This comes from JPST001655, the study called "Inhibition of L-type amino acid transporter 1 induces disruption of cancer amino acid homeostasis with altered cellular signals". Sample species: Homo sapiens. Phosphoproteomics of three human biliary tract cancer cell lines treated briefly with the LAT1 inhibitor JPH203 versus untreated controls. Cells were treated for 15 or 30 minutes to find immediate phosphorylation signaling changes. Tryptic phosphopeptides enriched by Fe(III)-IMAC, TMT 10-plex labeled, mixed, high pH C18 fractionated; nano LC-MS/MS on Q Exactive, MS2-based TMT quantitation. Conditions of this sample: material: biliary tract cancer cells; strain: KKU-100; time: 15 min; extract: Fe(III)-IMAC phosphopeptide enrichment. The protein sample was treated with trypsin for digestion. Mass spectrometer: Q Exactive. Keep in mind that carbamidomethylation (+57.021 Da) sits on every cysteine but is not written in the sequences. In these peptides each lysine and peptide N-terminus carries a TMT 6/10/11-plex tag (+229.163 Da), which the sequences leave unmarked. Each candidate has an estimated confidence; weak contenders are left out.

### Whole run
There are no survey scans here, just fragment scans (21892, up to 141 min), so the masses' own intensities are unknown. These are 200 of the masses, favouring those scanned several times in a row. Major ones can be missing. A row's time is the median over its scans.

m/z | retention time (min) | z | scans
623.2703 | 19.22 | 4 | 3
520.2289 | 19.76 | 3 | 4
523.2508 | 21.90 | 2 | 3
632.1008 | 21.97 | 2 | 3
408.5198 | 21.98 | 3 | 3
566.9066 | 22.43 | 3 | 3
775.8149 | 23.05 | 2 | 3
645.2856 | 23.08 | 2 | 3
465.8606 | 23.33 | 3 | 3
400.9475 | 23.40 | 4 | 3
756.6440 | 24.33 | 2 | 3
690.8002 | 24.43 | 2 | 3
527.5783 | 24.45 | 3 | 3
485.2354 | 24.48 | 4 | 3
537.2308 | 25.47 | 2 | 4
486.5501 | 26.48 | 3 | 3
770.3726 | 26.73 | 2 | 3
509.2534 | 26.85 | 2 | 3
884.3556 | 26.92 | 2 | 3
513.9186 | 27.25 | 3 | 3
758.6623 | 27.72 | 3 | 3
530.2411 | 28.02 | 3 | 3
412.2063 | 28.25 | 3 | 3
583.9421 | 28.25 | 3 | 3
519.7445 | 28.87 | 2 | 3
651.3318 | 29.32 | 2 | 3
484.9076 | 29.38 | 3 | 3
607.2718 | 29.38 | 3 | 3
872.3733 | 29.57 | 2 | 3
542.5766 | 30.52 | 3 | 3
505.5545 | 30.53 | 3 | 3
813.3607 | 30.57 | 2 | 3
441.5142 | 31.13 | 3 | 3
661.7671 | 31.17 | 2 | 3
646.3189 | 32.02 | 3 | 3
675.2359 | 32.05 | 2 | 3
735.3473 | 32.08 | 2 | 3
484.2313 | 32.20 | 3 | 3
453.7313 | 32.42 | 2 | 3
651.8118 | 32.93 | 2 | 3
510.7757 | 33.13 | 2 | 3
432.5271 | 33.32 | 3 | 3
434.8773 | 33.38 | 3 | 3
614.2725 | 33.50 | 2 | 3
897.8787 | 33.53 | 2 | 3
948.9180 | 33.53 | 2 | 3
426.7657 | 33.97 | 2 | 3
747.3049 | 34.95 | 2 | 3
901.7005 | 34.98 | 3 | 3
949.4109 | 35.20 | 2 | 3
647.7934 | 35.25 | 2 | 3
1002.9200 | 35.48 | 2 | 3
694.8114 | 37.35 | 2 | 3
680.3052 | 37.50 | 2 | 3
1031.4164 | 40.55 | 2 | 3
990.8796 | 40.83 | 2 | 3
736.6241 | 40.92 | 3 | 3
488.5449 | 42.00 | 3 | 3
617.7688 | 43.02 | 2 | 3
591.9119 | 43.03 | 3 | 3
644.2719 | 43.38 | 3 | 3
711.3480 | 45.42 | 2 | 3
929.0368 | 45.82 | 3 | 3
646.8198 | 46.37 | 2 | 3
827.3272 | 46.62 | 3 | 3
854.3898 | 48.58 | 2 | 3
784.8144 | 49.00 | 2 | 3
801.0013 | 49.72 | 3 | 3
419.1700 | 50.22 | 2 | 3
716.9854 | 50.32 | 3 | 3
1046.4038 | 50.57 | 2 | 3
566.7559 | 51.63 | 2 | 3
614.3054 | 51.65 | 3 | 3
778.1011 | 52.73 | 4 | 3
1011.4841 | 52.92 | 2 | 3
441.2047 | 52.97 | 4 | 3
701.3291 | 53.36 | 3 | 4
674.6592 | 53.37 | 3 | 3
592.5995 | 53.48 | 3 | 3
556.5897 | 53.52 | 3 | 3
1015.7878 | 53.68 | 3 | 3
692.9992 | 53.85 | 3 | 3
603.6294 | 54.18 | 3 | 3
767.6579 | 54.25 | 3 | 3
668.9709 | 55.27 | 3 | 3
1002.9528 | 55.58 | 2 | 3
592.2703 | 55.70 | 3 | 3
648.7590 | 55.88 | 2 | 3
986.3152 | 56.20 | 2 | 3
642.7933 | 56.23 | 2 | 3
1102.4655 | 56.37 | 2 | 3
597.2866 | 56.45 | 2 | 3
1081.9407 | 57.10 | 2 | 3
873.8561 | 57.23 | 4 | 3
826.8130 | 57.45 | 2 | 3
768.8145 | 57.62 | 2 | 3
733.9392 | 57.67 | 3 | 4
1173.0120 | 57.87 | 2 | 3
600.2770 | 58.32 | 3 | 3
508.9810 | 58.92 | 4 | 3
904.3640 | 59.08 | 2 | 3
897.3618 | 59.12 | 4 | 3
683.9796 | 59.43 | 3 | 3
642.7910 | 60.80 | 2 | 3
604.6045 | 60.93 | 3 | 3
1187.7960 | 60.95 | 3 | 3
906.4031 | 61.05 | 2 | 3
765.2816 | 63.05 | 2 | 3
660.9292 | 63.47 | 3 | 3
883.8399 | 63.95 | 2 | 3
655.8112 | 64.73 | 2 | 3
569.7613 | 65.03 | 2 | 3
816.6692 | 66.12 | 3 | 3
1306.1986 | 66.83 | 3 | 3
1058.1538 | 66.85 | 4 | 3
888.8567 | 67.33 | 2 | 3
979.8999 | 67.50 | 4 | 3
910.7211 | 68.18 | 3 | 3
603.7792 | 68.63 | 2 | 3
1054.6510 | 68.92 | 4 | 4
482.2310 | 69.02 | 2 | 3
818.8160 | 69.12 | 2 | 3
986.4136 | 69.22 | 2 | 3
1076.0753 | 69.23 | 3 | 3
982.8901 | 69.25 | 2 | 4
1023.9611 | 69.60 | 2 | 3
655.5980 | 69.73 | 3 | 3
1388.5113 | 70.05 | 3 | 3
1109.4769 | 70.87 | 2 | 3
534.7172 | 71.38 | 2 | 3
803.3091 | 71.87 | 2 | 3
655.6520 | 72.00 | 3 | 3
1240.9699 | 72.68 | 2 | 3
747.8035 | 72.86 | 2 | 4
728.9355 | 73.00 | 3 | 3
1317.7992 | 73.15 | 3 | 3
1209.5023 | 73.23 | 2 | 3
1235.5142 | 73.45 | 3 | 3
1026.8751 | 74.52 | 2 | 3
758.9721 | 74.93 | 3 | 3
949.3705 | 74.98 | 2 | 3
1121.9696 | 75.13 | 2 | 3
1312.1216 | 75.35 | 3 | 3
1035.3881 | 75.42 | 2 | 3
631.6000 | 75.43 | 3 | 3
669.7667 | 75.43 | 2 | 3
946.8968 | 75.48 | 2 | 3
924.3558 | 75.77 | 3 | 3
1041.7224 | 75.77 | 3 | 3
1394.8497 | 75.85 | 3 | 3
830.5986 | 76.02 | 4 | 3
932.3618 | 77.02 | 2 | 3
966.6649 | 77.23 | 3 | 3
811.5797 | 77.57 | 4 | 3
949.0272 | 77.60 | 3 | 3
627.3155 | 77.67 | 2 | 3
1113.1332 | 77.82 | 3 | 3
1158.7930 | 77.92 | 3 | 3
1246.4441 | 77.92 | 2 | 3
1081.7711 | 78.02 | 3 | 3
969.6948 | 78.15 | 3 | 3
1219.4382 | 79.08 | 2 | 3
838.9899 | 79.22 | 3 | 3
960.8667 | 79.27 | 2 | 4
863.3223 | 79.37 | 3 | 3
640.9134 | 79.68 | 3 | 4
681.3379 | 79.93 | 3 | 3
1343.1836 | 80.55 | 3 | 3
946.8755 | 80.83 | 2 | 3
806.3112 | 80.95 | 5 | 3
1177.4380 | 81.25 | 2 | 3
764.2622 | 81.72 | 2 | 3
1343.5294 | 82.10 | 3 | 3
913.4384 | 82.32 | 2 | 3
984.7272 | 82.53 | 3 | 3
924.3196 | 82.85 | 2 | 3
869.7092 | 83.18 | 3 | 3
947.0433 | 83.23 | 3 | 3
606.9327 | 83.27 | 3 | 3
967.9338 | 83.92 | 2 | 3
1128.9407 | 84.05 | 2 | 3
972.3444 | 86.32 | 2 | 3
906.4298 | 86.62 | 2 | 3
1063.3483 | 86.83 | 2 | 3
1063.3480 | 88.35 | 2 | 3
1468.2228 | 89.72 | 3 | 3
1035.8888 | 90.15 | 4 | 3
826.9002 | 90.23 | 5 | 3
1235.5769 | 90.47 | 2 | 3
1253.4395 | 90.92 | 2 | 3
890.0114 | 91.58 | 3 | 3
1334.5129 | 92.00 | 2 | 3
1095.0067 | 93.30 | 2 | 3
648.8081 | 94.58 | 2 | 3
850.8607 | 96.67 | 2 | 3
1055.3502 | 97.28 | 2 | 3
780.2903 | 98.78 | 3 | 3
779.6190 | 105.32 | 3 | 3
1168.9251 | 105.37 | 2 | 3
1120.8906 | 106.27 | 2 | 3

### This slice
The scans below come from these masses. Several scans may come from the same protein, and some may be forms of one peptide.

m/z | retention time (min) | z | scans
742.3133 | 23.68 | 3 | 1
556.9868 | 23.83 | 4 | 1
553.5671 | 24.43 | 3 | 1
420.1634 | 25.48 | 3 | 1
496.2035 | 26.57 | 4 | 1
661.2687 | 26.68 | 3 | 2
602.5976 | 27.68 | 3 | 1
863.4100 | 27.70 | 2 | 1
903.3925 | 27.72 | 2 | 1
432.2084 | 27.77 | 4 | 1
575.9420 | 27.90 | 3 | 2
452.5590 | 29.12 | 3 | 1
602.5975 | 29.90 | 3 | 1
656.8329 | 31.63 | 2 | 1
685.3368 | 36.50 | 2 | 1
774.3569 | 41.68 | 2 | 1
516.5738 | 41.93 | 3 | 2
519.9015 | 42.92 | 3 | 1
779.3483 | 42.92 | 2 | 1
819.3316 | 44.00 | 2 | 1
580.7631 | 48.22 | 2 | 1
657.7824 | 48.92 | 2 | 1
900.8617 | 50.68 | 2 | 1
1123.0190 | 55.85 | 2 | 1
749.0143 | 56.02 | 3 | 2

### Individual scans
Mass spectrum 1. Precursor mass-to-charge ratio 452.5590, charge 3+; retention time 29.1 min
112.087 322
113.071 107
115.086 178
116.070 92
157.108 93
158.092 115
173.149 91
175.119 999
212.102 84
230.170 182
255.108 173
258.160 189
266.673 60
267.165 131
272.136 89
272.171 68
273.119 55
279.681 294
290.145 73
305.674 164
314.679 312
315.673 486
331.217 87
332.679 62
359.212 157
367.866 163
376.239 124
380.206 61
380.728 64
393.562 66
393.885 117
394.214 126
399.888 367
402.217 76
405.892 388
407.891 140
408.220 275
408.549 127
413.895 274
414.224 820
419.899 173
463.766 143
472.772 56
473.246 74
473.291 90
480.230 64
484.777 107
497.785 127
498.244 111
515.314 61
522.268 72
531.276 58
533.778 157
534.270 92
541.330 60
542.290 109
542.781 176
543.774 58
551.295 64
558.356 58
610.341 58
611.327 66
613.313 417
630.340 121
ID: ERDLS[+79.9663]RDR
Posterior probability: 0.98
Competing matches: none
From: Tight junction protein 2 (TJP2, Q9UDY2)
Fragment ions: 175.119: y1, 315.673: b3++, 613.313: b3-NH3, 112.087: immonium R-NH3, 314.679: y5-H3PO4++, 258.160: b2++, 230.170: cleaved tag, 419.899: prec-H3PO4+++, 359.212: b1, 630.340: b3, 158.092: y1-NH3, 542.290: b7-H3PO4++, 484.777: b6-H3PO4++, 157.108: y1-H2O, 272.136: y2-H2O, 331.217: a1, 290.145: y2, 515.314: b2, 273.119: y2-NH3

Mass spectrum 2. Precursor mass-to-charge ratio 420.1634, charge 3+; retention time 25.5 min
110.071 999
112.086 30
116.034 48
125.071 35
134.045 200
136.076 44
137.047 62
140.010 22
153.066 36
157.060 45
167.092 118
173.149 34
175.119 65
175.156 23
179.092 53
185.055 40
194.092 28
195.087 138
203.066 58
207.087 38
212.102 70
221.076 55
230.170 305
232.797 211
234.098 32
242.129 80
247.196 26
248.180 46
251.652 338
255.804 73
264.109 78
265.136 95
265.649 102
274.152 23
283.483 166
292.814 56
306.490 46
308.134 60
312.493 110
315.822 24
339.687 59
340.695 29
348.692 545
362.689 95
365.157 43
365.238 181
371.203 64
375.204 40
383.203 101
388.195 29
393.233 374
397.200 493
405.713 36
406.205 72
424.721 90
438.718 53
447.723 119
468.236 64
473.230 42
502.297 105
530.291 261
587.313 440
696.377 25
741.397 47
ID: YHGHS[+79.9663]M[+15.9949]SD
Posterior probability: 0.90
Competing matches: YHGHSM[+15.9949]S[+79.9663]D (0.10)
Localization is not certain.
From: Pyruvate dehydrogenase E1 component subunit alpha, somatic form, mitochondrial (PDHA1, P08559) (or a close relative)
Fragment ions (first sequence): 110.071: immonium H, 397.200: b5-H3PO4++, 587.313: b3, 393.233: b1, 230.170: cleaved tag, 530.291: b2, 134.045: y1, 365.238: a1, 195.087: int. HG, 167.092: int. HG-CO, 502.297: a2, 265.649: b2++, 362.689: b4++, 203.066: y2-H2O, 221.076: y2, 116.034: y1-H2O, 136.076: immonium Y

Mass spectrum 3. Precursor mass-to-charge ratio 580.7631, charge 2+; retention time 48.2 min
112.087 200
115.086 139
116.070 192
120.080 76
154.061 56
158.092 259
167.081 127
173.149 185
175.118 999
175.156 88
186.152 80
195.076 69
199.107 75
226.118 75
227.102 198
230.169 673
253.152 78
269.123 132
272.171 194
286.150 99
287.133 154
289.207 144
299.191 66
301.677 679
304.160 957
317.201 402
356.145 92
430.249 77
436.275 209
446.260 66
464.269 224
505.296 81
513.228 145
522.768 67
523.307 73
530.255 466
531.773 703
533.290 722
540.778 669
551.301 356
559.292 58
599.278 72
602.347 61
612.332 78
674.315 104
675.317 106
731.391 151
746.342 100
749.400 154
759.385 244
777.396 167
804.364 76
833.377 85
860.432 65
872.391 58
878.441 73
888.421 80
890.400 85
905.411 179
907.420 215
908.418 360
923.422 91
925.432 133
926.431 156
ID: SFS[+79.9663]PEER
Posterior probability: 0.99
Competing matches: none
From: Tight junction protein 2 (TJP2, Q9UDY2)
Fragment ions: 175.118: y1, 304.160: y2, 533.290: b3-H3PO4, 531.773: prec-H3PO4++, 230.169: cleaved tag, 530.255: y4, 317.201: b1, 158.092: y1-NH3, 759.385: b5-H3PO4, 464.269: b2, 436.275: a2, 112.087: immonium R-NH3, 227.102: int. PE, 287.133: y2-NH3, 513.228: y4-NH3, 289.207: a1, 746.342: y6-H3PO4, 286.150: y2-H2O, 356.145: int. PEE, 888.421: b6-H3PO4, 120.080: immonium F, 199.107: int. PE-CO, 599.278: y5-H3PO4, 446.260: b2-H2O

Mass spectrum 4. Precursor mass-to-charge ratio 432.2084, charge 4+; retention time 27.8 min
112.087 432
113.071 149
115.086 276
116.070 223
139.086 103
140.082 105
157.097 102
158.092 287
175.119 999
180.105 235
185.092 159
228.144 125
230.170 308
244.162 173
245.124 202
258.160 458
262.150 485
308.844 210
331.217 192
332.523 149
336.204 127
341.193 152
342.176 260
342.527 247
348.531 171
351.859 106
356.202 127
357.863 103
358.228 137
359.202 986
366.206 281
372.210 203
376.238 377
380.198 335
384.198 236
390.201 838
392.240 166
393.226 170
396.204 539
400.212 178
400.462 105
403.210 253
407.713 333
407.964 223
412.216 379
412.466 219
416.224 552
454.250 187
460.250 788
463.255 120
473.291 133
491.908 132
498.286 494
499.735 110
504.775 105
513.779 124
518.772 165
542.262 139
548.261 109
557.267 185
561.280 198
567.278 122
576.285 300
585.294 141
ID: ERPSS[+79.9663]REDTPSR
Posterior probability: 0.60
Competing matches: ERPS[+79.9663]SREDTPSR (0.35)
Localization is not certain.
From: Tight junction protein 2 (TJP2, Q9UDY2)
Fragment ions (first sequence): 175.119: y1, 359.202: y3, 460.250: y4, 498.286: b2-NH3, 262.150: y2, 258.160: b2++, 112.087: immonium R-NH3, 407.713: prec-H3PO4++++, 230.170: cleaved tag, 158.092: y1-NH3, 342.176: y3-NH3, 180.105: y3++, 407.964: prec-H3PO4++++ iso1, 245.124: y2-NH3, 331.217: a1, 557.267: y5-H2O, 341.193: y3-H2O

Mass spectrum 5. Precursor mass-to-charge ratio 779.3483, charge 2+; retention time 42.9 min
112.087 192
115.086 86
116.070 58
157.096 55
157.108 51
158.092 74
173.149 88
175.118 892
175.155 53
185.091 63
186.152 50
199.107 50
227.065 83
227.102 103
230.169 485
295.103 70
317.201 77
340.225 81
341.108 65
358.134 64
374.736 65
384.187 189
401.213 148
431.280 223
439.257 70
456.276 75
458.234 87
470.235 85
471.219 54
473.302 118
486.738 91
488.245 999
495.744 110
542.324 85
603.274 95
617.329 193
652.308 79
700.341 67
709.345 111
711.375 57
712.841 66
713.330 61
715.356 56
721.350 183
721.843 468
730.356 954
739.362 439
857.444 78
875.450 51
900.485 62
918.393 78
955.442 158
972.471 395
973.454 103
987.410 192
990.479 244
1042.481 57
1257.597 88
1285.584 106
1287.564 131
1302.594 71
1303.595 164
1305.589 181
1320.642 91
ID: SRS[+79.9663]WEDSPER
Posterior probability: 0.99
Competing matches: none
From: Tight junction protein 2 (TJP2, Q9UDY2)
Fragment ions: 488.245: y4, 730.356: prec-H3PO4++, 175.118: y1, 230.169: cleaved tag, 972.471: b6-H3PO4, 987.410: y8-H3PO4, 112.087: immonium R-NH3, 384.187: y3-NH3, 401.213: y3, 473.302: b2, 227.102: int. PE, 603.274: y5, 486.738: b6-H3PO4++, 542.324: b3-H3PO4, 470.235: y4-H2O, 857.444: b5-H3PO4, 918.393: y7, 317.201: b1, 456.276: b2-NH3, 158.092: y1-NH3, 185.091: int. SP, 157.096: int. SP-CO, 471.219: y4-NH3, 157.108: y1-H2O, 199.107: int. PE-CO

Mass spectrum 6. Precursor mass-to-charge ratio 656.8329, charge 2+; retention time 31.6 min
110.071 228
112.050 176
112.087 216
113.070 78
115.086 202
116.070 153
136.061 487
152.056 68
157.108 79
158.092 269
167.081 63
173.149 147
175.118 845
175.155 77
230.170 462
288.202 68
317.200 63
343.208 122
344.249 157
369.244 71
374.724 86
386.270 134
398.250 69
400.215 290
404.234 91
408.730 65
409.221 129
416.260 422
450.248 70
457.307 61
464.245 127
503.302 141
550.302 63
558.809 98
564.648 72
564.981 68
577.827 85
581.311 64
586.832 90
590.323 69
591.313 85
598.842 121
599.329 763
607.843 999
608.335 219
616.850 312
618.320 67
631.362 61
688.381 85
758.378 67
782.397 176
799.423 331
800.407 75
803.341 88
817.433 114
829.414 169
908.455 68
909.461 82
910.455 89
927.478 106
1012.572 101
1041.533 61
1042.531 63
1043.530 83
ID: RAAS[+79.9663]SDQLR
Posterior probability: 0.80
Competing matches: RAASS[+79.9663]DQLR (0.15)
Localization is not certain.
From: Tight junction protein 2 (TJP2, Q9UDY2)
Fragment ions (first sequence): 607.843: prec-H3PO4++, 175.118: y1, 230.170: cleaved tag, 416.260: y3, 799.423: b6-H3PO4, 400.215: b6-H3PO4++, 158.092: y1-NH3, 112.087: immonium R-NH3, 829.414: y8-H3PO4, 386.270: b1, 464.245: b7-H3PO4++, 927.478: b7-H3PO4, 157.108: y1-H2O, 398.250: y3-H2O, 288.202: y2, 758.378: y7-H3PO4, 618.320: y5, 457.307: b2

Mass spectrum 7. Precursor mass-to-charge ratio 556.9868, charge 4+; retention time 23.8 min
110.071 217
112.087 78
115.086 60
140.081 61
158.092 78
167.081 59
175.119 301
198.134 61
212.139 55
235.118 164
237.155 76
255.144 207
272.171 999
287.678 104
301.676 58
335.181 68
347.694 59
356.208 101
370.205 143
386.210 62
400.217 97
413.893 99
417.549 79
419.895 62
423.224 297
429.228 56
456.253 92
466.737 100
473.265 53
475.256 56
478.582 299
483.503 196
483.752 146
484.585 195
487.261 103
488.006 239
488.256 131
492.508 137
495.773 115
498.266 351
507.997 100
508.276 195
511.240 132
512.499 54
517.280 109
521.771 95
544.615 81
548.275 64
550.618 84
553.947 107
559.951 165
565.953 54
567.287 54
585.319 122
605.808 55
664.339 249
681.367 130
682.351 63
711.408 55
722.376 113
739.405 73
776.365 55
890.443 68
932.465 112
ID: SREHPHS[+79.9663]RS[+79.9663]PS[+79.9663]PEPR
Posterior probability: 0.98
Competing matches: none
From: Tight junction protein 2 (TJP2, Q9UDY2)
Fragment ions: 272.171: y2, 498.266: y4, 175.119: y1, 664.339: y6-H3PO4, 110.071: immonium H, 255.144: y2-NH3, 370.205: b4++, 585.319: b3-NH3, 722.376: b4-NH3, 487.261: b6++, 521.771: b7-H3PO4++, 112.087: immonium R-NH3, 158.092: y1-NH3, 237.155: b2++, 739.405: b4, 301.676: b3++, 711.408: a4, 567.287: y5-H3PO4

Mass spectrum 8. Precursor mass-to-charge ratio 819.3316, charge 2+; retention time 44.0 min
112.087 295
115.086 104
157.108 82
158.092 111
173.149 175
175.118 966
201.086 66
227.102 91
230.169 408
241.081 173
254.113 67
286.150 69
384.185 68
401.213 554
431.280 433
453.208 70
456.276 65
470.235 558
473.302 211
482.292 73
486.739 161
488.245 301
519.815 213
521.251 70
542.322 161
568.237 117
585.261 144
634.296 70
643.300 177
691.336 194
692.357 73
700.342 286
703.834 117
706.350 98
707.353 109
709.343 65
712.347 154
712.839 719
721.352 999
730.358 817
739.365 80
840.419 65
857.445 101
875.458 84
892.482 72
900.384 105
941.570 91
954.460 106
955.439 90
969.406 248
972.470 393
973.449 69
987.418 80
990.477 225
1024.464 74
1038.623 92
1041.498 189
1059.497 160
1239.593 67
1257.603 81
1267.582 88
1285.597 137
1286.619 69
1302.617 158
Relative to scan 5, this peptide measures about 79.97 Da heavier. The peaks in common include scan 5's b2, y1 and y3.
ID: SRS[+79.9663]WEDS[+79.9663]PER
Posterior probability: 0.80
Competing matches: S[+79.9663]RSWEDS[+79.9663]PER (0.20)
Localization is not certain.
From: Tight junction protein 2 (TJP2, Q9UDY2)
Fragment ions (first sequence): 175.118: y1, 470.235: y4-H3PO4, 401.213: y3, 230.169: cleaved tag, 972.470: b6-H3PO4, 112.087: immonium R-NH3, 473.302: b2, 542.322: b3-H3PO4, 486.739: b6-H3PO4++, 585.261: y5-H3PO4, 158.092: y1-NH3, 900.384: y7-H3PO4, 857.445: b5-H3PO4, 955.439: b5, 157.108: y1-H2O, 286.150: y2-H2O, 384.185: y3-NH3, 456.276: b2-NH3

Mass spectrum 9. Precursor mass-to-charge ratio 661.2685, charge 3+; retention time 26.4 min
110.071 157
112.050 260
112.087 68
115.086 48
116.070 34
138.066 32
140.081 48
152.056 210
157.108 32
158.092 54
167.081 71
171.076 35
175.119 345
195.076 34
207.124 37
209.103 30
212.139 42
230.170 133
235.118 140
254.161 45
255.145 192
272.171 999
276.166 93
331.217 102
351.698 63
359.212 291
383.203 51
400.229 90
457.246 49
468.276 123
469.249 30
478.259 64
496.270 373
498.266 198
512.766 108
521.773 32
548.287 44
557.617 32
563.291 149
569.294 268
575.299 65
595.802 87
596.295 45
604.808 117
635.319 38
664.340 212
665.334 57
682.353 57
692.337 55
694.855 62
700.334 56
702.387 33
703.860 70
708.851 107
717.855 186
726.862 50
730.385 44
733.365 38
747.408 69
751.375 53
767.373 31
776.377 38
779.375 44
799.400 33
Relative to scan 7, the neutral mass is about 243.13 Da lighter. Recurring here: that scan's y1, y2 and y4. Moved by the same mass: that scan's b4 to 496.270 (b2 here).
ID: EHPHS[+79.9663]RS[+79.9663]PS[+79.9663]PEPR
Posterior probability: 0.95
Competing matches: none
From: Tight junction protein 2 (TJP2, Q9UDY2)
Fragment ions: 272.171: y2, 496.270: b2, 175.119: y1, 359.212: b1, 664.340: y6-H3PO4, 498.266: y4, 255.145: y2-NH3, 110.071: immonium H, 235.118: int. HP, 230.170: cleaved tag, 468.276: a2, 331.217: a1, 112.087: immonium R-NH3, 478.259: b2-H2O, 158.092: y1-NH3, 383.203: y3-H2O, 254.161: y2-H2O, 730.385: b4, 207.124: int. HP-CO, 799.400: b5-H3PO4, 702.387: a4, 157.108: y1-H2O

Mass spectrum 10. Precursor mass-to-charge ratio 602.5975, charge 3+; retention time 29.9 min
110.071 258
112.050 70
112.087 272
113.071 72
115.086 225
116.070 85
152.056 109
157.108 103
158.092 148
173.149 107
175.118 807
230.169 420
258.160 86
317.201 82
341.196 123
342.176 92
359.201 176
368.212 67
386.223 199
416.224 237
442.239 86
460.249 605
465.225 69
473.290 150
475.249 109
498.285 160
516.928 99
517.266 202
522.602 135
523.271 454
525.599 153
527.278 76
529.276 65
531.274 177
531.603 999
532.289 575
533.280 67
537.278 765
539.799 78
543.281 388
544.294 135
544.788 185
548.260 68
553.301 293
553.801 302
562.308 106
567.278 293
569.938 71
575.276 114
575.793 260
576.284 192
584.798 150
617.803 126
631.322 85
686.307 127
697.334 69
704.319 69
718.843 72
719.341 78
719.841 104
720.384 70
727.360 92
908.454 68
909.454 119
ID: ERPS[+79.9663]S[+79.9663]REDTPSR
Posterior probability: 0.85
Competing matches: ERPS[+79.9663]SREDT[+79.9663]PSR (0.10)
Localization is not certain.
From: Tight junction protein 2 (TJP2, Q9UDY2)
Fragment ions (first sequence): 175.118: y1, 460.249: y4, 230.169: cleaved tag, 112.087: immonium R-NH3, 359.201: y3, 498.285: b2-NH3, 158.092: y1-NH3, 686.307: y6-H2O, 341.196: y3-H2O, 575.276: y5, 157.108: y1-H2O, 342.176: y3-NH3, 442.239: y4-H2O, 258.160: b2++, 569.938: prec-H3PO4+++, 704.319: y6, 465.225: y8-H3PO4++

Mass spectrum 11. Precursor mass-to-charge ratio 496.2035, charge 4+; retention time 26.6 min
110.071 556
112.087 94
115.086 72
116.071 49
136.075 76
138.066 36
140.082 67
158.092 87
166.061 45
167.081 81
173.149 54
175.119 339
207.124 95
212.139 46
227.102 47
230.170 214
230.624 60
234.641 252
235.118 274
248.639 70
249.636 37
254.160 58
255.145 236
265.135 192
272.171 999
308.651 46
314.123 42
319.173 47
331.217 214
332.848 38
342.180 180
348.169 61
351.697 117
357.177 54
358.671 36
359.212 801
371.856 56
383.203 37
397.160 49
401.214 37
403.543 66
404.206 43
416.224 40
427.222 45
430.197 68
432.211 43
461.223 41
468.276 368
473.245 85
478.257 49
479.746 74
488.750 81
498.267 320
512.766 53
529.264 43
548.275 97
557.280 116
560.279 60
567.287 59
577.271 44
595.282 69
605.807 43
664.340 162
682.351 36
The same neutral mass as scan 9, at another charge and at about the same time. The peaks in common include that scan's b1, y1, y2 and y4.
ID: EHPHS[+79.9663]RS[+79.9663]PS[+79.9663]PEPR
Posterior probability: 0.90
Competing matches: none
From: Tight junction protein 2 (TJP2, Q9UDY2)
Fragment ions: 272.171: y2, 359.212: b1, 110.071: immonium H, 468.276: a2, 175.119: y1, 498.267: y4, 235.118: int. HP, 255.145: y2-NH3, 230.170: cleaved tag, 331.217: a1, 664.340: y6-H3PO4, 207.124: int. HP-CO, 112.087: immonium R-NH3, 158.092: y1-NH3, 248.639: b2++, 567.287: y5-H3PO4, 254.160: y2-H2O, 478.257: b2-H2O, 227.102: int. PE, 249.636: y4++, 383.203: y3-H2O, 401.214: y3

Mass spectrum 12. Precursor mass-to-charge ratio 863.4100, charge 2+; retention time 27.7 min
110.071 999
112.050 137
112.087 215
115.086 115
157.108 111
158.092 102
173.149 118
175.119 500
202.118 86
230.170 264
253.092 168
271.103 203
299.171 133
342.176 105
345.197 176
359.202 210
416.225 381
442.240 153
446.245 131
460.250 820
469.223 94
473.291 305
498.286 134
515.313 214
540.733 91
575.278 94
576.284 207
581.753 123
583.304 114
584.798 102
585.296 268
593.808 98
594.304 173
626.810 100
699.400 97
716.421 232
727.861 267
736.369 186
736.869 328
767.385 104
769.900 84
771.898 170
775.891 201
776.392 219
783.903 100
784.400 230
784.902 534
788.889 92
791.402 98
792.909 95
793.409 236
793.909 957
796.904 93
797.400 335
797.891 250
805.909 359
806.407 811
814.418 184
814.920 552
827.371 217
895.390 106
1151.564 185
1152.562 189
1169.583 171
Against scan 10, this peptide measures about 79.97 Da lighter. Recurring here: that scan's y1, y3, y4 and y5.
ID: ERPSS[+79.9663]REDTPSR
Posterior probability: 0.80
Competing matches: ERPS[+79.9663]SREDTPSR (0.15)
Localization is not certain.
From: Tight junction protein 2 (TJP2, Q9UDY2)
Fragment ions (first sequence): 460.250: y4, 175.119: y1, 230.170: cleaved tag, 112.087: immonium R-NH3, 515.313: b2, 359.202: y3, 814.418: prec-H3PO4++, 442.240: y4-H2O, 498.286: b2-NH3, 157.108: y1-H2O, 342.176: y3-NH3, 584.798: b8-H3PO4++, 158.092: y1-NH3, 699.400: b4, 575.278: y5

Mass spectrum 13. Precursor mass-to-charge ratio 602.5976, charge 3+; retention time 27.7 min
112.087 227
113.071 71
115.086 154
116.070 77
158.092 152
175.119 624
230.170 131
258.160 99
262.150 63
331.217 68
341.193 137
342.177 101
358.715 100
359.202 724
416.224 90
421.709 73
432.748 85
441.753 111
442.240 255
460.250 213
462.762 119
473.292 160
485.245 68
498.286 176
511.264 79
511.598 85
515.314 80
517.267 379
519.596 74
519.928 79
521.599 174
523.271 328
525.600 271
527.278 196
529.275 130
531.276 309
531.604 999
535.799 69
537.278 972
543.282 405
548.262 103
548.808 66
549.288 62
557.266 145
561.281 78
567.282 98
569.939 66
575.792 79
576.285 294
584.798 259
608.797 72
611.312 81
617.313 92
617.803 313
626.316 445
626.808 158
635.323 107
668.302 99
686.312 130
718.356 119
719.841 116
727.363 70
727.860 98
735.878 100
The same precursor as scan 10, but 2 min earlier. A modification may sit on another residue here, which would move the fragments between the two sites. Recurring here: that scan's b2++, y1 and y3.
ID: ERPSS[+79.9663]REDT[+79.9663]PSR
Posterior probability: 0.80
Competing matches: ERPS[+79.9663]SREDT[+79.9663]PSR (0.15)
Localization is not certain.
From: Tight junction protein 2 (TJP2, Q9UDY2)
Fragment ions (first sequence): 359.202: y3, 175.119: y1, 584.798: b8-H3PO4++, 442.240: y4-H3PO4, 112.087: immonium R-NH3, 498.286: b2-NH3, 158.092: y1-NH3, 557.266: y5-H3PO4, 341.193: y3-H2O, 230.170: cleaved tag, 686.312: y6-H3PO4, 462.762: b6-H3PO4++, 342.177: y3-NH3, 258.160: b2++, 515.314: b2, 421.709: y7-H3PO4++, 331.217: a1, 569.939: prec-H3PO4+++, 262.150: y2

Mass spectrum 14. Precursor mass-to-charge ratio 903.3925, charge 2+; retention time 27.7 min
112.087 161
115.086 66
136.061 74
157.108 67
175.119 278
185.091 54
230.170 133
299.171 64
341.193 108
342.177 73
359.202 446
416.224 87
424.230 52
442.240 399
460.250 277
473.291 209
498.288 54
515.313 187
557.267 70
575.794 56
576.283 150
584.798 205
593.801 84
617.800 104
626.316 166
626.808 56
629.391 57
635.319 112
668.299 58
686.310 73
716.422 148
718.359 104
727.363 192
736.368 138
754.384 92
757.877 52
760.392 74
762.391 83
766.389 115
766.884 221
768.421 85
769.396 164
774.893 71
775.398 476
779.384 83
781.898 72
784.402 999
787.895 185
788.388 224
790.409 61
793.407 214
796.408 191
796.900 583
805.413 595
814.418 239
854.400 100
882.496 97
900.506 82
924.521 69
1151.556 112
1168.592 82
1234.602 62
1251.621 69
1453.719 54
ID: ERPSS[+79.9663]REDT[+79.9663]PSR
Posterior probability: 0.85
Competing matches: ERPS[+79.9663]SREDT[+79.9663]PSR (0.10)
Localization is not certain.
From: Tight junction protein 2 (TJP2, Q9UDY2)
Fragment ions (first sequence): 359.202: y3, 442.240: y4-H3PO4, 175.119: y1, 584.798: b8-H3PO4++, 515.313: b2, 112.087: immonium R-NH3, 576.283: b7++, 230.170: cleaved tag, 1151.556: b7, 341.193: y3-H2O, 854.400: prec-H3PO4++, 768.421: b5-H3PO4, 1168.592: b8-H3PO4, 686.310: y6-H3PO4, 342.177: y3-NH3, 557.267: y5-H3PO4, 924.521: b6-H3PO4, 157.108: y1-H2O, 498.288: b2-NH3

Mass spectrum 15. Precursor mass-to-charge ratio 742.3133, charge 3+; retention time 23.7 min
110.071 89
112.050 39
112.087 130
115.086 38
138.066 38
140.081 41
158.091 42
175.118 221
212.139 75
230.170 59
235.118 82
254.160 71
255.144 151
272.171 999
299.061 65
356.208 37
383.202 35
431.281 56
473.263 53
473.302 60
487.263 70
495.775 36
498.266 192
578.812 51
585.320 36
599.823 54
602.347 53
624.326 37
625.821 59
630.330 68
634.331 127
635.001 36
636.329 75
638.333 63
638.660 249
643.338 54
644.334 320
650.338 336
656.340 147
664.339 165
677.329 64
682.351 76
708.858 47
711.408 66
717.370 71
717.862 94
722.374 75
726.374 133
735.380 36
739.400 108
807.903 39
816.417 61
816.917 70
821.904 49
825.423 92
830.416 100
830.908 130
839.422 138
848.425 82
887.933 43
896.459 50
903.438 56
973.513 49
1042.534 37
The same neutral mass as scan 7, at another charge and at about the same time. Recurring here: scan 7's b4, b6++, y1, y2 and y4.
ID: SREHPHS[+79.9663]RS[+79.9663]PS[+79.9663]PEPR
Posterior probability: 0.98
Competing matches: none
From: Tight junction protein 2 (TJP2, Q9UDY2)
Fragment ions: 272.171: y2, 175.118: y1, 498.266: y4, 664.339: y6-H3PO4, 255.144: y2-NH3, 112.087: immonium R-NH3, 739.400: b4, 110.071: immonium H, 722.374: b4-NH3, 254.160: y2-H2O, 487.263: b6++, 711.408: a4, 473.302: b2, 230.170: cleaved tag, 599.823: b8-H3PO4++, 602.347: b3, 973.513: b6, 158.091: y1-NH3, 1042.534: b7-H3PO4, 585.320: b3-NH3, 383.202: y3-H2O

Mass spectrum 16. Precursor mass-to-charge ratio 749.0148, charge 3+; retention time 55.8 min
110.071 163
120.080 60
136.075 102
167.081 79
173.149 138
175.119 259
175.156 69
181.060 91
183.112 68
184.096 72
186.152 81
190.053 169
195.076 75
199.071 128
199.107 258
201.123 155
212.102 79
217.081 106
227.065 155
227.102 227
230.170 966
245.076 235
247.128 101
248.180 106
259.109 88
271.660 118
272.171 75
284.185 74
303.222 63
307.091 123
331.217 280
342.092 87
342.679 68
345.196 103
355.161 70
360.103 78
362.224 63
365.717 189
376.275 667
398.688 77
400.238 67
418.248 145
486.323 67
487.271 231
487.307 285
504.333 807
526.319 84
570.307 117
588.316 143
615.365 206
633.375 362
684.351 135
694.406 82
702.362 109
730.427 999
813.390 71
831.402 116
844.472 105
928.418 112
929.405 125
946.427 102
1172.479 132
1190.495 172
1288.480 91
ID: TSS[+79.9663]TNEDEDLNPEQK
Posterior probability: 0.70
Competing matches: TSST[+79.9663]NEDEDLNPEQK (0.25)
Localization is not certain.
From: Transcription factor 12 (TCF12, Q99081)
Fragment ions (first sequence): 730.427: y4, 230.170: cleaved tag, 504.333: y2, 376.275: y1, 633.375: y3, 487.307: y2-NH3, 331.217: b1, 199.107: int. PE-CO, 245.076: int. ED, 487.271: b3-H3PO4, 227.102: int. PE, 615.365: y3-H2O, 365.717: y4++, 1190.495: b9-H3PO4, 227.065: int. ED-H2O, 418.248: b2, 588.316: b4-H3PO4, 831.402: b6-H3PO4, 702.362: b5-H3PO4, 217.081: int. ED-CO, 844.472: y5, 946.427: b7-H3PO4, 1288.480: b9, 342.092: int. DED-H2O, 212.102: int. NP, 360.103: int. DED, 355.161: int. PEQ, 486.323: y2-H2O, 400.238: b2-H2O, 303.222: a1

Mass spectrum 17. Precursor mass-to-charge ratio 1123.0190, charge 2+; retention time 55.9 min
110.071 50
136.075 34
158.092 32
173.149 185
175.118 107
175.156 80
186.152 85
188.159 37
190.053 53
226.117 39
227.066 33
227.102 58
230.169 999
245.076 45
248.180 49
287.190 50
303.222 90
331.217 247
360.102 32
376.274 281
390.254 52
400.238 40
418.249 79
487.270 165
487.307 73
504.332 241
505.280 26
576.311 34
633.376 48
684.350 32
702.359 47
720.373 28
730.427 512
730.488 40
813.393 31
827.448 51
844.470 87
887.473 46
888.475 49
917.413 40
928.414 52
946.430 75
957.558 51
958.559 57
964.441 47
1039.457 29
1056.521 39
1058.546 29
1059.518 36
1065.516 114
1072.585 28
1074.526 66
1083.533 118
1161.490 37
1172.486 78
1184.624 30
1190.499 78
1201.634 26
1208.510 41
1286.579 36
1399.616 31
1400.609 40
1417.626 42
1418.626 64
ID: TSST[+79.9663]NEDEDLNPEQK
Posterior probability: 0.80
Competing matches: TSS[+79.9663]TNEDEDLNPEQK (0.15)
Localization is not certain.
From: Transcription factor 12 (TCF12, Q99081)
Fragment ions (first sequence): 230.169: cleaved tag, 730.427: y4, 376.274: y1, 331.217: b1, 504.332: y2, 487.270: b3-H2O, 303.222: a1, 844.470: y5, 418.249: b2, 1190.499: b9-H3PO4, 946.430: b7-H3PO4, 487.307: y2-NH3, 1418.626: b11-H3PO4 iso1, 227.102: int. PE, 958.559: y6 iso1, 390.254: a2, 827.448: y5-NH3, 957.558: y6, 633.376: y3, 702.359: b5-H3PO4, 245.076: int. ED, 1417.626: b11-H3PO4, 400.238: b2-H2O, 227.066: int. ED-H2O, 360.102: int. DED, 1072.585: y7, 1201.634: y8, 505.280: b3

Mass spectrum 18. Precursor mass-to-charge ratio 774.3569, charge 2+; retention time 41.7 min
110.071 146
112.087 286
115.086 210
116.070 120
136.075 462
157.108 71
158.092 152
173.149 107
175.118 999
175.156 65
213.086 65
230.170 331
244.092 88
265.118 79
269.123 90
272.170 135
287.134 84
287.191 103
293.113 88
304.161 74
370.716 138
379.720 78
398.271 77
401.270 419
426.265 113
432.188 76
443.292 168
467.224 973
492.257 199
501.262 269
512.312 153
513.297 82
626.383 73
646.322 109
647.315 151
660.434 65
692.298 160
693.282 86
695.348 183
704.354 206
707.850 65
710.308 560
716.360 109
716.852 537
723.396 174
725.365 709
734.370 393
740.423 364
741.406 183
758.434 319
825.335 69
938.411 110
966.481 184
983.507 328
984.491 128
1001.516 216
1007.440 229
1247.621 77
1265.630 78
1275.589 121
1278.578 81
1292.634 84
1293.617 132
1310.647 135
ID: GRS[+79.9663]IDQDYER
Posterior probability: 0.99
Competing matches: none
From: Tight junction protein 2 (TJP2, Q9UDY2)
Fragment ions: 175.118: y1, 467.224: y3, 725.365: prec-H3PO4++, 710.308: y5, 136.075: immonium Y, 740.423: b5-H3PO4, 230.170: cleaved tag, 983.507: b7-H3PO4, 112.087: immonium R-NH3, 1007.440: y8-H3PO4, 492.257: b7-H3PO4++, 443.292: b2, 692.298: y5-H2O, 512.312: b3-H3PO4, 158.092: y1-NH3, 370.716: b5-H3PO4++, 426.265: b2-NH3, 938.411: y7, 287.191: b1, 244.092: int. DQ, 293.113: int. YE, 693.282: y5-NH3, 287.134: y2-NH3, 265.118: int. YE-CO, 304.161: y2, 157.108: y1-H2O, 825.335: y6

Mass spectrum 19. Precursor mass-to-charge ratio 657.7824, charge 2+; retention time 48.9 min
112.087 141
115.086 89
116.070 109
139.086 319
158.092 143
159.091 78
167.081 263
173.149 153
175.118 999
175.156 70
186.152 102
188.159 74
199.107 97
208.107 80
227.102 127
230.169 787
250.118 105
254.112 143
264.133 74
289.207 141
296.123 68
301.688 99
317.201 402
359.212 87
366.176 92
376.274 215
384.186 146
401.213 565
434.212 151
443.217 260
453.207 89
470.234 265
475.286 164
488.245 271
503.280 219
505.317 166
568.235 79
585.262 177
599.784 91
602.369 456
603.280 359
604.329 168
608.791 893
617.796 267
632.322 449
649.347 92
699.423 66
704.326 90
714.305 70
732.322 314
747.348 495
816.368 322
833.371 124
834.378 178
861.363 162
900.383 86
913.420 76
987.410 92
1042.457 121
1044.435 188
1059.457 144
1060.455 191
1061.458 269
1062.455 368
Against scan 5, this peptide measures about 243.13 Da lighter. Shared peaks include that scan's b1, y1 and y3.
ID: SWEDS[+79.9663]PER
Posterior probability: 0.99
Competing matches: none
From: Tight junction protein 2 (TJP2, Q9UDY2)
Fragment ions: 175.118: y1, 608.791: prec-H3PO4++, 230.169: cleaved tag, 401.213: y3, 747.348: b4, 632.322: b3, 317.201: b1, 816.368: b5-H3PO4, 470.234: y4-H3PO4, 503.280: b2, 585.262: y5-H3PO4, 604.329: a3, 475.286: a2, 384.186: y3-NH3, 158.092: y1-NH3, 289.207: a1, 112.087: immonium R-NH3, 227.102: int. PE, 1042.457: b7-H3PO4, 199.107: int. PE-CO, 900.383: y7-H3PO4, 159.091: immonium W, 913.420: b6-H3PO4, 714.305: y6-H3PO4

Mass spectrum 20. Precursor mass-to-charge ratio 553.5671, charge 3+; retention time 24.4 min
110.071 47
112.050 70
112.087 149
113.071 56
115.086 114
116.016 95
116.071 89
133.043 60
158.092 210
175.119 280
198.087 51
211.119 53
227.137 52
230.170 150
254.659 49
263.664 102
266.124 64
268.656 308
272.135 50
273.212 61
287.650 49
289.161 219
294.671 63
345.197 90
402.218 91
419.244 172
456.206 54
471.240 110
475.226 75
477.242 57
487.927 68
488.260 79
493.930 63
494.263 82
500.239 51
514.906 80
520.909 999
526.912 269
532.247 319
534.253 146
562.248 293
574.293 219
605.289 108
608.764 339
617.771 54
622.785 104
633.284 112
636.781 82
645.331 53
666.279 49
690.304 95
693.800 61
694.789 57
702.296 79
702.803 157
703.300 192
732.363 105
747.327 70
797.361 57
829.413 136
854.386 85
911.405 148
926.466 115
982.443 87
ID: DGCAGGGS[+79.9663]RGGEGGR
Posterior probability: 0.99
Competing matches: none
From: Ectonucleotide pyrophosphatase/phosphodiesterase family member 1 (ENPP1, P22413)
Fragment ions: 520.909: prec-H3PO4+++, 608.764: y14-H3PO4++, 532.247: y6, 562.248: b3, 175.119: y1, 289.161: y3, 158.092: y1-NH3, 230.170: cleaved tag, 112.087: immonium R-NH3, 534.253: a3, 633.284: b4, 605.289: a4, 690.304: b5, 402.218: b2, 345.197: b1, 636.781: b12-H3PO4++, 475.226: y5, 747.327: b6, 693.800: b14-H3PO4++, 133.043: immonium C(cam), 500.239: y12-H3PO4++, 272.135: y3-NH3

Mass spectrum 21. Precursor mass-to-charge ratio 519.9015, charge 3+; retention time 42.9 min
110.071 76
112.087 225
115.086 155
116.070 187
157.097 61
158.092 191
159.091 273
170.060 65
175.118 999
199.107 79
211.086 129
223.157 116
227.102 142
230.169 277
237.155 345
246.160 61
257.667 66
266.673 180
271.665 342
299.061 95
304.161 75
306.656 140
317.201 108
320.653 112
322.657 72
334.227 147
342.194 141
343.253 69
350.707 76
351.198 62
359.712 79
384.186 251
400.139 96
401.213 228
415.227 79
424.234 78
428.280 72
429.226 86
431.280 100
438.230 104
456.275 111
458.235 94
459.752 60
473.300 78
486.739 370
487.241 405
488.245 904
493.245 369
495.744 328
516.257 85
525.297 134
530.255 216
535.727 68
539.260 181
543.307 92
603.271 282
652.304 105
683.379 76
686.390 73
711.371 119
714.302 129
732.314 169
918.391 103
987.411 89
Same neutral mass as scan 5, at another charge and at about the same time. Recurring here: that scan's b1, b2, y1, y3, y4, y5 and y7.
ID: SRS[+79.9663]WEDSPER
Posterior probability: 0.99
Competing matches: none
From: Tight junction protein 2 (TJP2, Q9UDY2)
Fragment ions: 175.118: y1, 488.245: y4, 487.241: prec-H3PO4+++, 486.739: b6-H3PO4++, 237.155: b2++, 271.665: b3-H3PO4++, 603.271: y5, 230.169: cleaved tag, 159.091: immonium W, 384.186: y3-NH3, 401.213: y3, 112.087: immonium R-NH3, 530.255: b7-H3PO4++, 158.092: y1-NH3, 732.314: y6, 227.102: int. PE, 714.302: y6-H2O, 320.653: b3++, 456.275: b2-NH3, 317.201: b1, 918.391: y7, 987.411: y8-H3PO4, 429.226: b5-H3PO4++, 199.107: int. PE-CO, 473.300: b2, 304.161: y2, 535.727: b6++

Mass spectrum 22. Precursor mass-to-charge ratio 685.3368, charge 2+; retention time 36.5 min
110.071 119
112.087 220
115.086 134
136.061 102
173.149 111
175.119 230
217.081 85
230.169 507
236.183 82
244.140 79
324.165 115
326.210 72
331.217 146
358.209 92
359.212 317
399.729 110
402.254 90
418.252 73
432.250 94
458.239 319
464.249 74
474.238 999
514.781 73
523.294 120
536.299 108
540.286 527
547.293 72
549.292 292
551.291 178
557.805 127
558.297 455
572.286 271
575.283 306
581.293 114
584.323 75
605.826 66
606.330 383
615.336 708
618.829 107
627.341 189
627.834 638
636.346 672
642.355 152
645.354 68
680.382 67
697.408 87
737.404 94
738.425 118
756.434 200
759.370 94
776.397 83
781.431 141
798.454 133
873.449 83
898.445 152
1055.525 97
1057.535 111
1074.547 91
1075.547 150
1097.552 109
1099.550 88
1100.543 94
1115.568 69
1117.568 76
ID: EDTPSRLS[+79.9663]R
Posterior probability: 0.99
Competing matches: none
From: Tight junction protein 2 (TJP2, Q9UDY2)
Fragment ions: 474.238: b2, 636.346: prec-H3PO4++, 230.169: cleaved tag, 458.239: b6++, 359.212: b1, 575.283: b3, 549.292: b8-H3PO4++, 175.119: y1, 112.087: immonium R-NH3, 898.445: b6-NH3, 331.217: a1, 798.454: y7-H3PO4, 399.729: y7-H3PO4++, 759.370: b5, 697.408: y6-H3PO4, 244.140: y2-H3PO4, 514.781: b7++, 547.293: a3

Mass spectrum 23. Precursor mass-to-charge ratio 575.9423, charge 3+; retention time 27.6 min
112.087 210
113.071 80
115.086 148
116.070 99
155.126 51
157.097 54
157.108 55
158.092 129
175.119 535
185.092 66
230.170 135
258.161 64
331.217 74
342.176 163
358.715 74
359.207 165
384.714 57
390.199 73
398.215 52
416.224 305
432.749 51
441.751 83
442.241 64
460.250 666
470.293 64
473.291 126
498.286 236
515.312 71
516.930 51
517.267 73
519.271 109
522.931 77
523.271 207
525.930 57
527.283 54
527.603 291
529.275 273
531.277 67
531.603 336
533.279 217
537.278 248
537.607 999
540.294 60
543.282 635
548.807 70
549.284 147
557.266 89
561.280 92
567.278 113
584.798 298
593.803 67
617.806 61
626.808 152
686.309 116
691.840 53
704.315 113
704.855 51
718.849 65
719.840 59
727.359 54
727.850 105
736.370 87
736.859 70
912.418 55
Compared with scan 10, this peptide measures about 79.97 Da lighter. Recurring here: that scan's b2++, y1, y4 and y6.
ID: ERPSS[+79.9663]REDTPSR
Posterior probability: 0.50
Competing matches: ERPS[+79.9663]SREDTPSR (0.45)
Localization is not certain.
From: Tight junction protein 2 (TJP2, Q9UDY2)
Fragment ions (first sequence): 460.250: y4, 543.282: prec-H3PO4+++, 175.119: y1, 584.798: b8-H3PO4++, 498.286: b2-NH3, 112.087: immonium R-NH3, 359.207: b1, 342.176: y3-NH3, 230.170: cleaved tag, 158.092: y1-NH3, 686.309: y6-H2O, 704.315: y6, 557.266: y5-H2O, 331.217: a1, 515.312: b2, 442.241: y4-H2O, 258.161: b2++, 384.714: b5-H3PO4++, 157.108: y1-H2O, 527.283: b7-H3PO4++, 727.359: b11-H3PO4++

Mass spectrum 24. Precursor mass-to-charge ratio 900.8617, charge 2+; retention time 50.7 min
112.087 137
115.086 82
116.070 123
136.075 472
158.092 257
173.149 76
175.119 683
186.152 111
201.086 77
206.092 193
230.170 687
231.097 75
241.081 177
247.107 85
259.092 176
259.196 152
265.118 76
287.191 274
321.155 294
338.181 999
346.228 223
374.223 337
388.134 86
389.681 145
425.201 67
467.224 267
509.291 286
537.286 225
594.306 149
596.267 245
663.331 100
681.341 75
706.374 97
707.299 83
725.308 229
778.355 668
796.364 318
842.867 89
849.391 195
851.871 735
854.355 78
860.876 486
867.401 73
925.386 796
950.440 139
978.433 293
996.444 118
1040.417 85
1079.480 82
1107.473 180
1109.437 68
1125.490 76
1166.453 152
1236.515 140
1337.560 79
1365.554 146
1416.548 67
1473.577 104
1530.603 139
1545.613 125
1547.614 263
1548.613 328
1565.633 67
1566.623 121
ID: GSYGS[+79.9663]DAEEEEYR
Posterior probability: 0.99
Competing matches: none
From: Tight junction protein 2 (TJP2, Q9UDY2)
Fragment ions: 338.181: y2, 925.386: y7, 851.871: prec-H3PO4++, 230.170: cleaved tag, 175.119: y1, 778.355: b6-H3PO4, 136.075: immonium Y, 374.223: b2, 321.155: y2-NH3, 978.433: b8-H3PO4, 509.291: a3, 287.191: b1, 467.224: y3, 158.092: y1-NH3, 596.267: y4, 725.308: y5, 537.286: b3, 346.228: a2, 849.391: b7-H3PO4, 1107.473: b9-H3PO4, 241.081: int. EE-H2O, 259.092: int. EE, 1166.453: y10-H3PO4, 259.196: a1, 594.306: b4, 1365.554: b11-H3PO4, 1236.515: b10-H3PO4, 112.087: immonium R-NH3, 663.331: b5-H3PO4, 388.134: int. EEE, 1040.417: y8, 707.299: y5-H2O, 854.355: y6, 201.086: int. AE, 231.097: int. EE-CO, 1109.437: y9-H3PO4, 1416.548: y12-H3PO4

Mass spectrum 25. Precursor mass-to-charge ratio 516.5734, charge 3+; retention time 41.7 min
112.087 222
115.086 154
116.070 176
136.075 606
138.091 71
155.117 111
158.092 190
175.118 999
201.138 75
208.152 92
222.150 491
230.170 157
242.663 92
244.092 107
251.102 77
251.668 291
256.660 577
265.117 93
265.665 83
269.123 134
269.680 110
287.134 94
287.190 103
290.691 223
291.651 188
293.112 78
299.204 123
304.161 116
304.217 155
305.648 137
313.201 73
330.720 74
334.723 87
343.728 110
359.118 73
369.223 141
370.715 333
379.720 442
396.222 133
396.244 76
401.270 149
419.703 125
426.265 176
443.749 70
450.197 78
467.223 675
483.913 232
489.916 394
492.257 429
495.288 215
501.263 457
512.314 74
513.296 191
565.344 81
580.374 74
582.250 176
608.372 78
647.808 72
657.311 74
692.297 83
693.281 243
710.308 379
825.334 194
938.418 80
Same neutral mass as scan 18, in a different charge state and at about the same time. Recurring here: that scan's b1, y1, y2, y3, y5, y6 and y7.
ID: GRS[+79.9663]IDQDYER
Posterior probability: 0.99
Competing matches: none
From: Tight junction protein 2 (TJP2, Q9UDY2)
Fragment ions: 175.118: y1, 467.223: y3, 136.075: immonium Y, 256.660: b3-H3PO4++, 222.150: b2++, 492.257: b7-H3PO4++, 710.308: y5, 370.715: b5-H3PO4++, 693.281: y5-NH3, 483.913: prec-H3PO4+++, 112.087: immonium R-NH3, 825.334: y6, 158.092: y1-NH3, 582.250: y4, 426.265: b2-NH3, 230.170: cleaved tag, 305.648: b3++, 419.703: b5++, 304.161: y2, 244.092: int. DQ, 287.190: b1, 287.134: y2-NH3, 265.117: int. YE-CO, 692.297: y5-H2O, 938.418: y7, 293.112: int. YE, 450.197: y3-NH3, 512.314: b3-H3PO4, 359.118: int. DQD, 313.201: b4-H3PO4++

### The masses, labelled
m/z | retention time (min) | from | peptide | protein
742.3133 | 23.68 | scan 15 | SREHPHS[+79.9663]RS[+79.9663]PS[+79.9663]PEPR | TJP2
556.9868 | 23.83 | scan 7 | SREHPHS[+79.9663]RS[+79.9663]PS[+79.9663]PEPR | TJP2
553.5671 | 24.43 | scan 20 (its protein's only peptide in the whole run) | DGCAGGGS[+79.9663]RGGEGGR | ENPP1 (rests on one peptide)
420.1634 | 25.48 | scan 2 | YHGHS[+79.9663]M[+15.9949]SD (site uncertain) | PDHA1 (or a close relative)
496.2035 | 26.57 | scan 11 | EHPHS[+79.9663]RS[+79.9663]PS[+79.9663]PEPR | TJP2
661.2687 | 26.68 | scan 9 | EHPHS[+79.9663]RS[+79.9663]PS[+79.9663]PEPR | TJP2
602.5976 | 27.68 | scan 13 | ERPSS[+79.9663]REDT[+79.9663]PSR (site uncertain) | TJP2
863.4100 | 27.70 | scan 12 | ERPSS[+79.9663]REDTPSR (site uncertain) | TJP2
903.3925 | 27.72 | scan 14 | ERPSS[+79.9663]REDT[+79.9663]PSR (site uncertain) | TJP2
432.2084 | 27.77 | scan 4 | ERPSS[+79.9663]REDTPSR (site uncertain) | TJP2
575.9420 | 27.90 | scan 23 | ERPSS[+79.9663]REDTPSR (site uncertain) | TJP2
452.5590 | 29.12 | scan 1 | ERDLS[+79.9663]RDR | TJP2
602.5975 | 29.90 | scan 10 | ERPS[+79.9663]S[+79.9663]REDTPSR (site uncertain) | TJP2
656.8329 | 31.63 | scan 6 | RAAS[+79.9663]SDQLR (site uncertain) | TJP2
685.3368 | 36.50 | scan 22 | EDTPSRLS[+79.9663]R | TJP2
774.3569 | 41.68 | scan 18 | GRS[+79.9663]IDQDYER | TJP2
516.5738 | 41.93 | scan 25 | GRS[+79.9663]IDQDYER | TJP2
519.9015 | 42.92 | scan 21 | SRS[+79.9663]WEDSPER | TJP2
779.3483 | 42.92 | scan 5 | SRS[+79.9663]WEDSPER | TJP2
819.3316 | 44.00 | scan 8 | SRS[+79.9663]WEDS[+79.9663]PER (site uncertain) | TJP2
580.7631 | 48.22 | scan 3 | SFS[+79.9663]PEER | TJP2
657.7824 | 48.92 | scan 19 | SWEDS[+79.9663]PER | TJP2
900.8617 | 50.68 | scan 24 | GSYGS[+79.9663]DAEEEEYR | TJP2
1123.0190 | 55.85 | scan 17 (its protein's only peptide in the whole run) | TSST[+79.9663]NEDEDLNPEQK (site uncertain) | TCF12 (rests on one peptide)
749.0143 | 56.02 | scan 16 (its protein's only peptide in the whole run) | TSS[+79.9663]TNEDEDLNPEQK (site uncertain) | TCF12 (rests on one peptide)

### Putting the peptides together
- Scans 1, 3, 4, 5, 6, 7, 8, 9, 10, 11, 12, 13, 14, 15, 18, 19, 21, 22, 23, 24 and 25: 11 peptides of Tight junction protein 2 (TJP2, Q9UDY2). These scans cover residues 168-177, 188-195, 242-251, 286-300, 413-419, 437-451, 975-983 and 1155-1167 of its 1190 residues.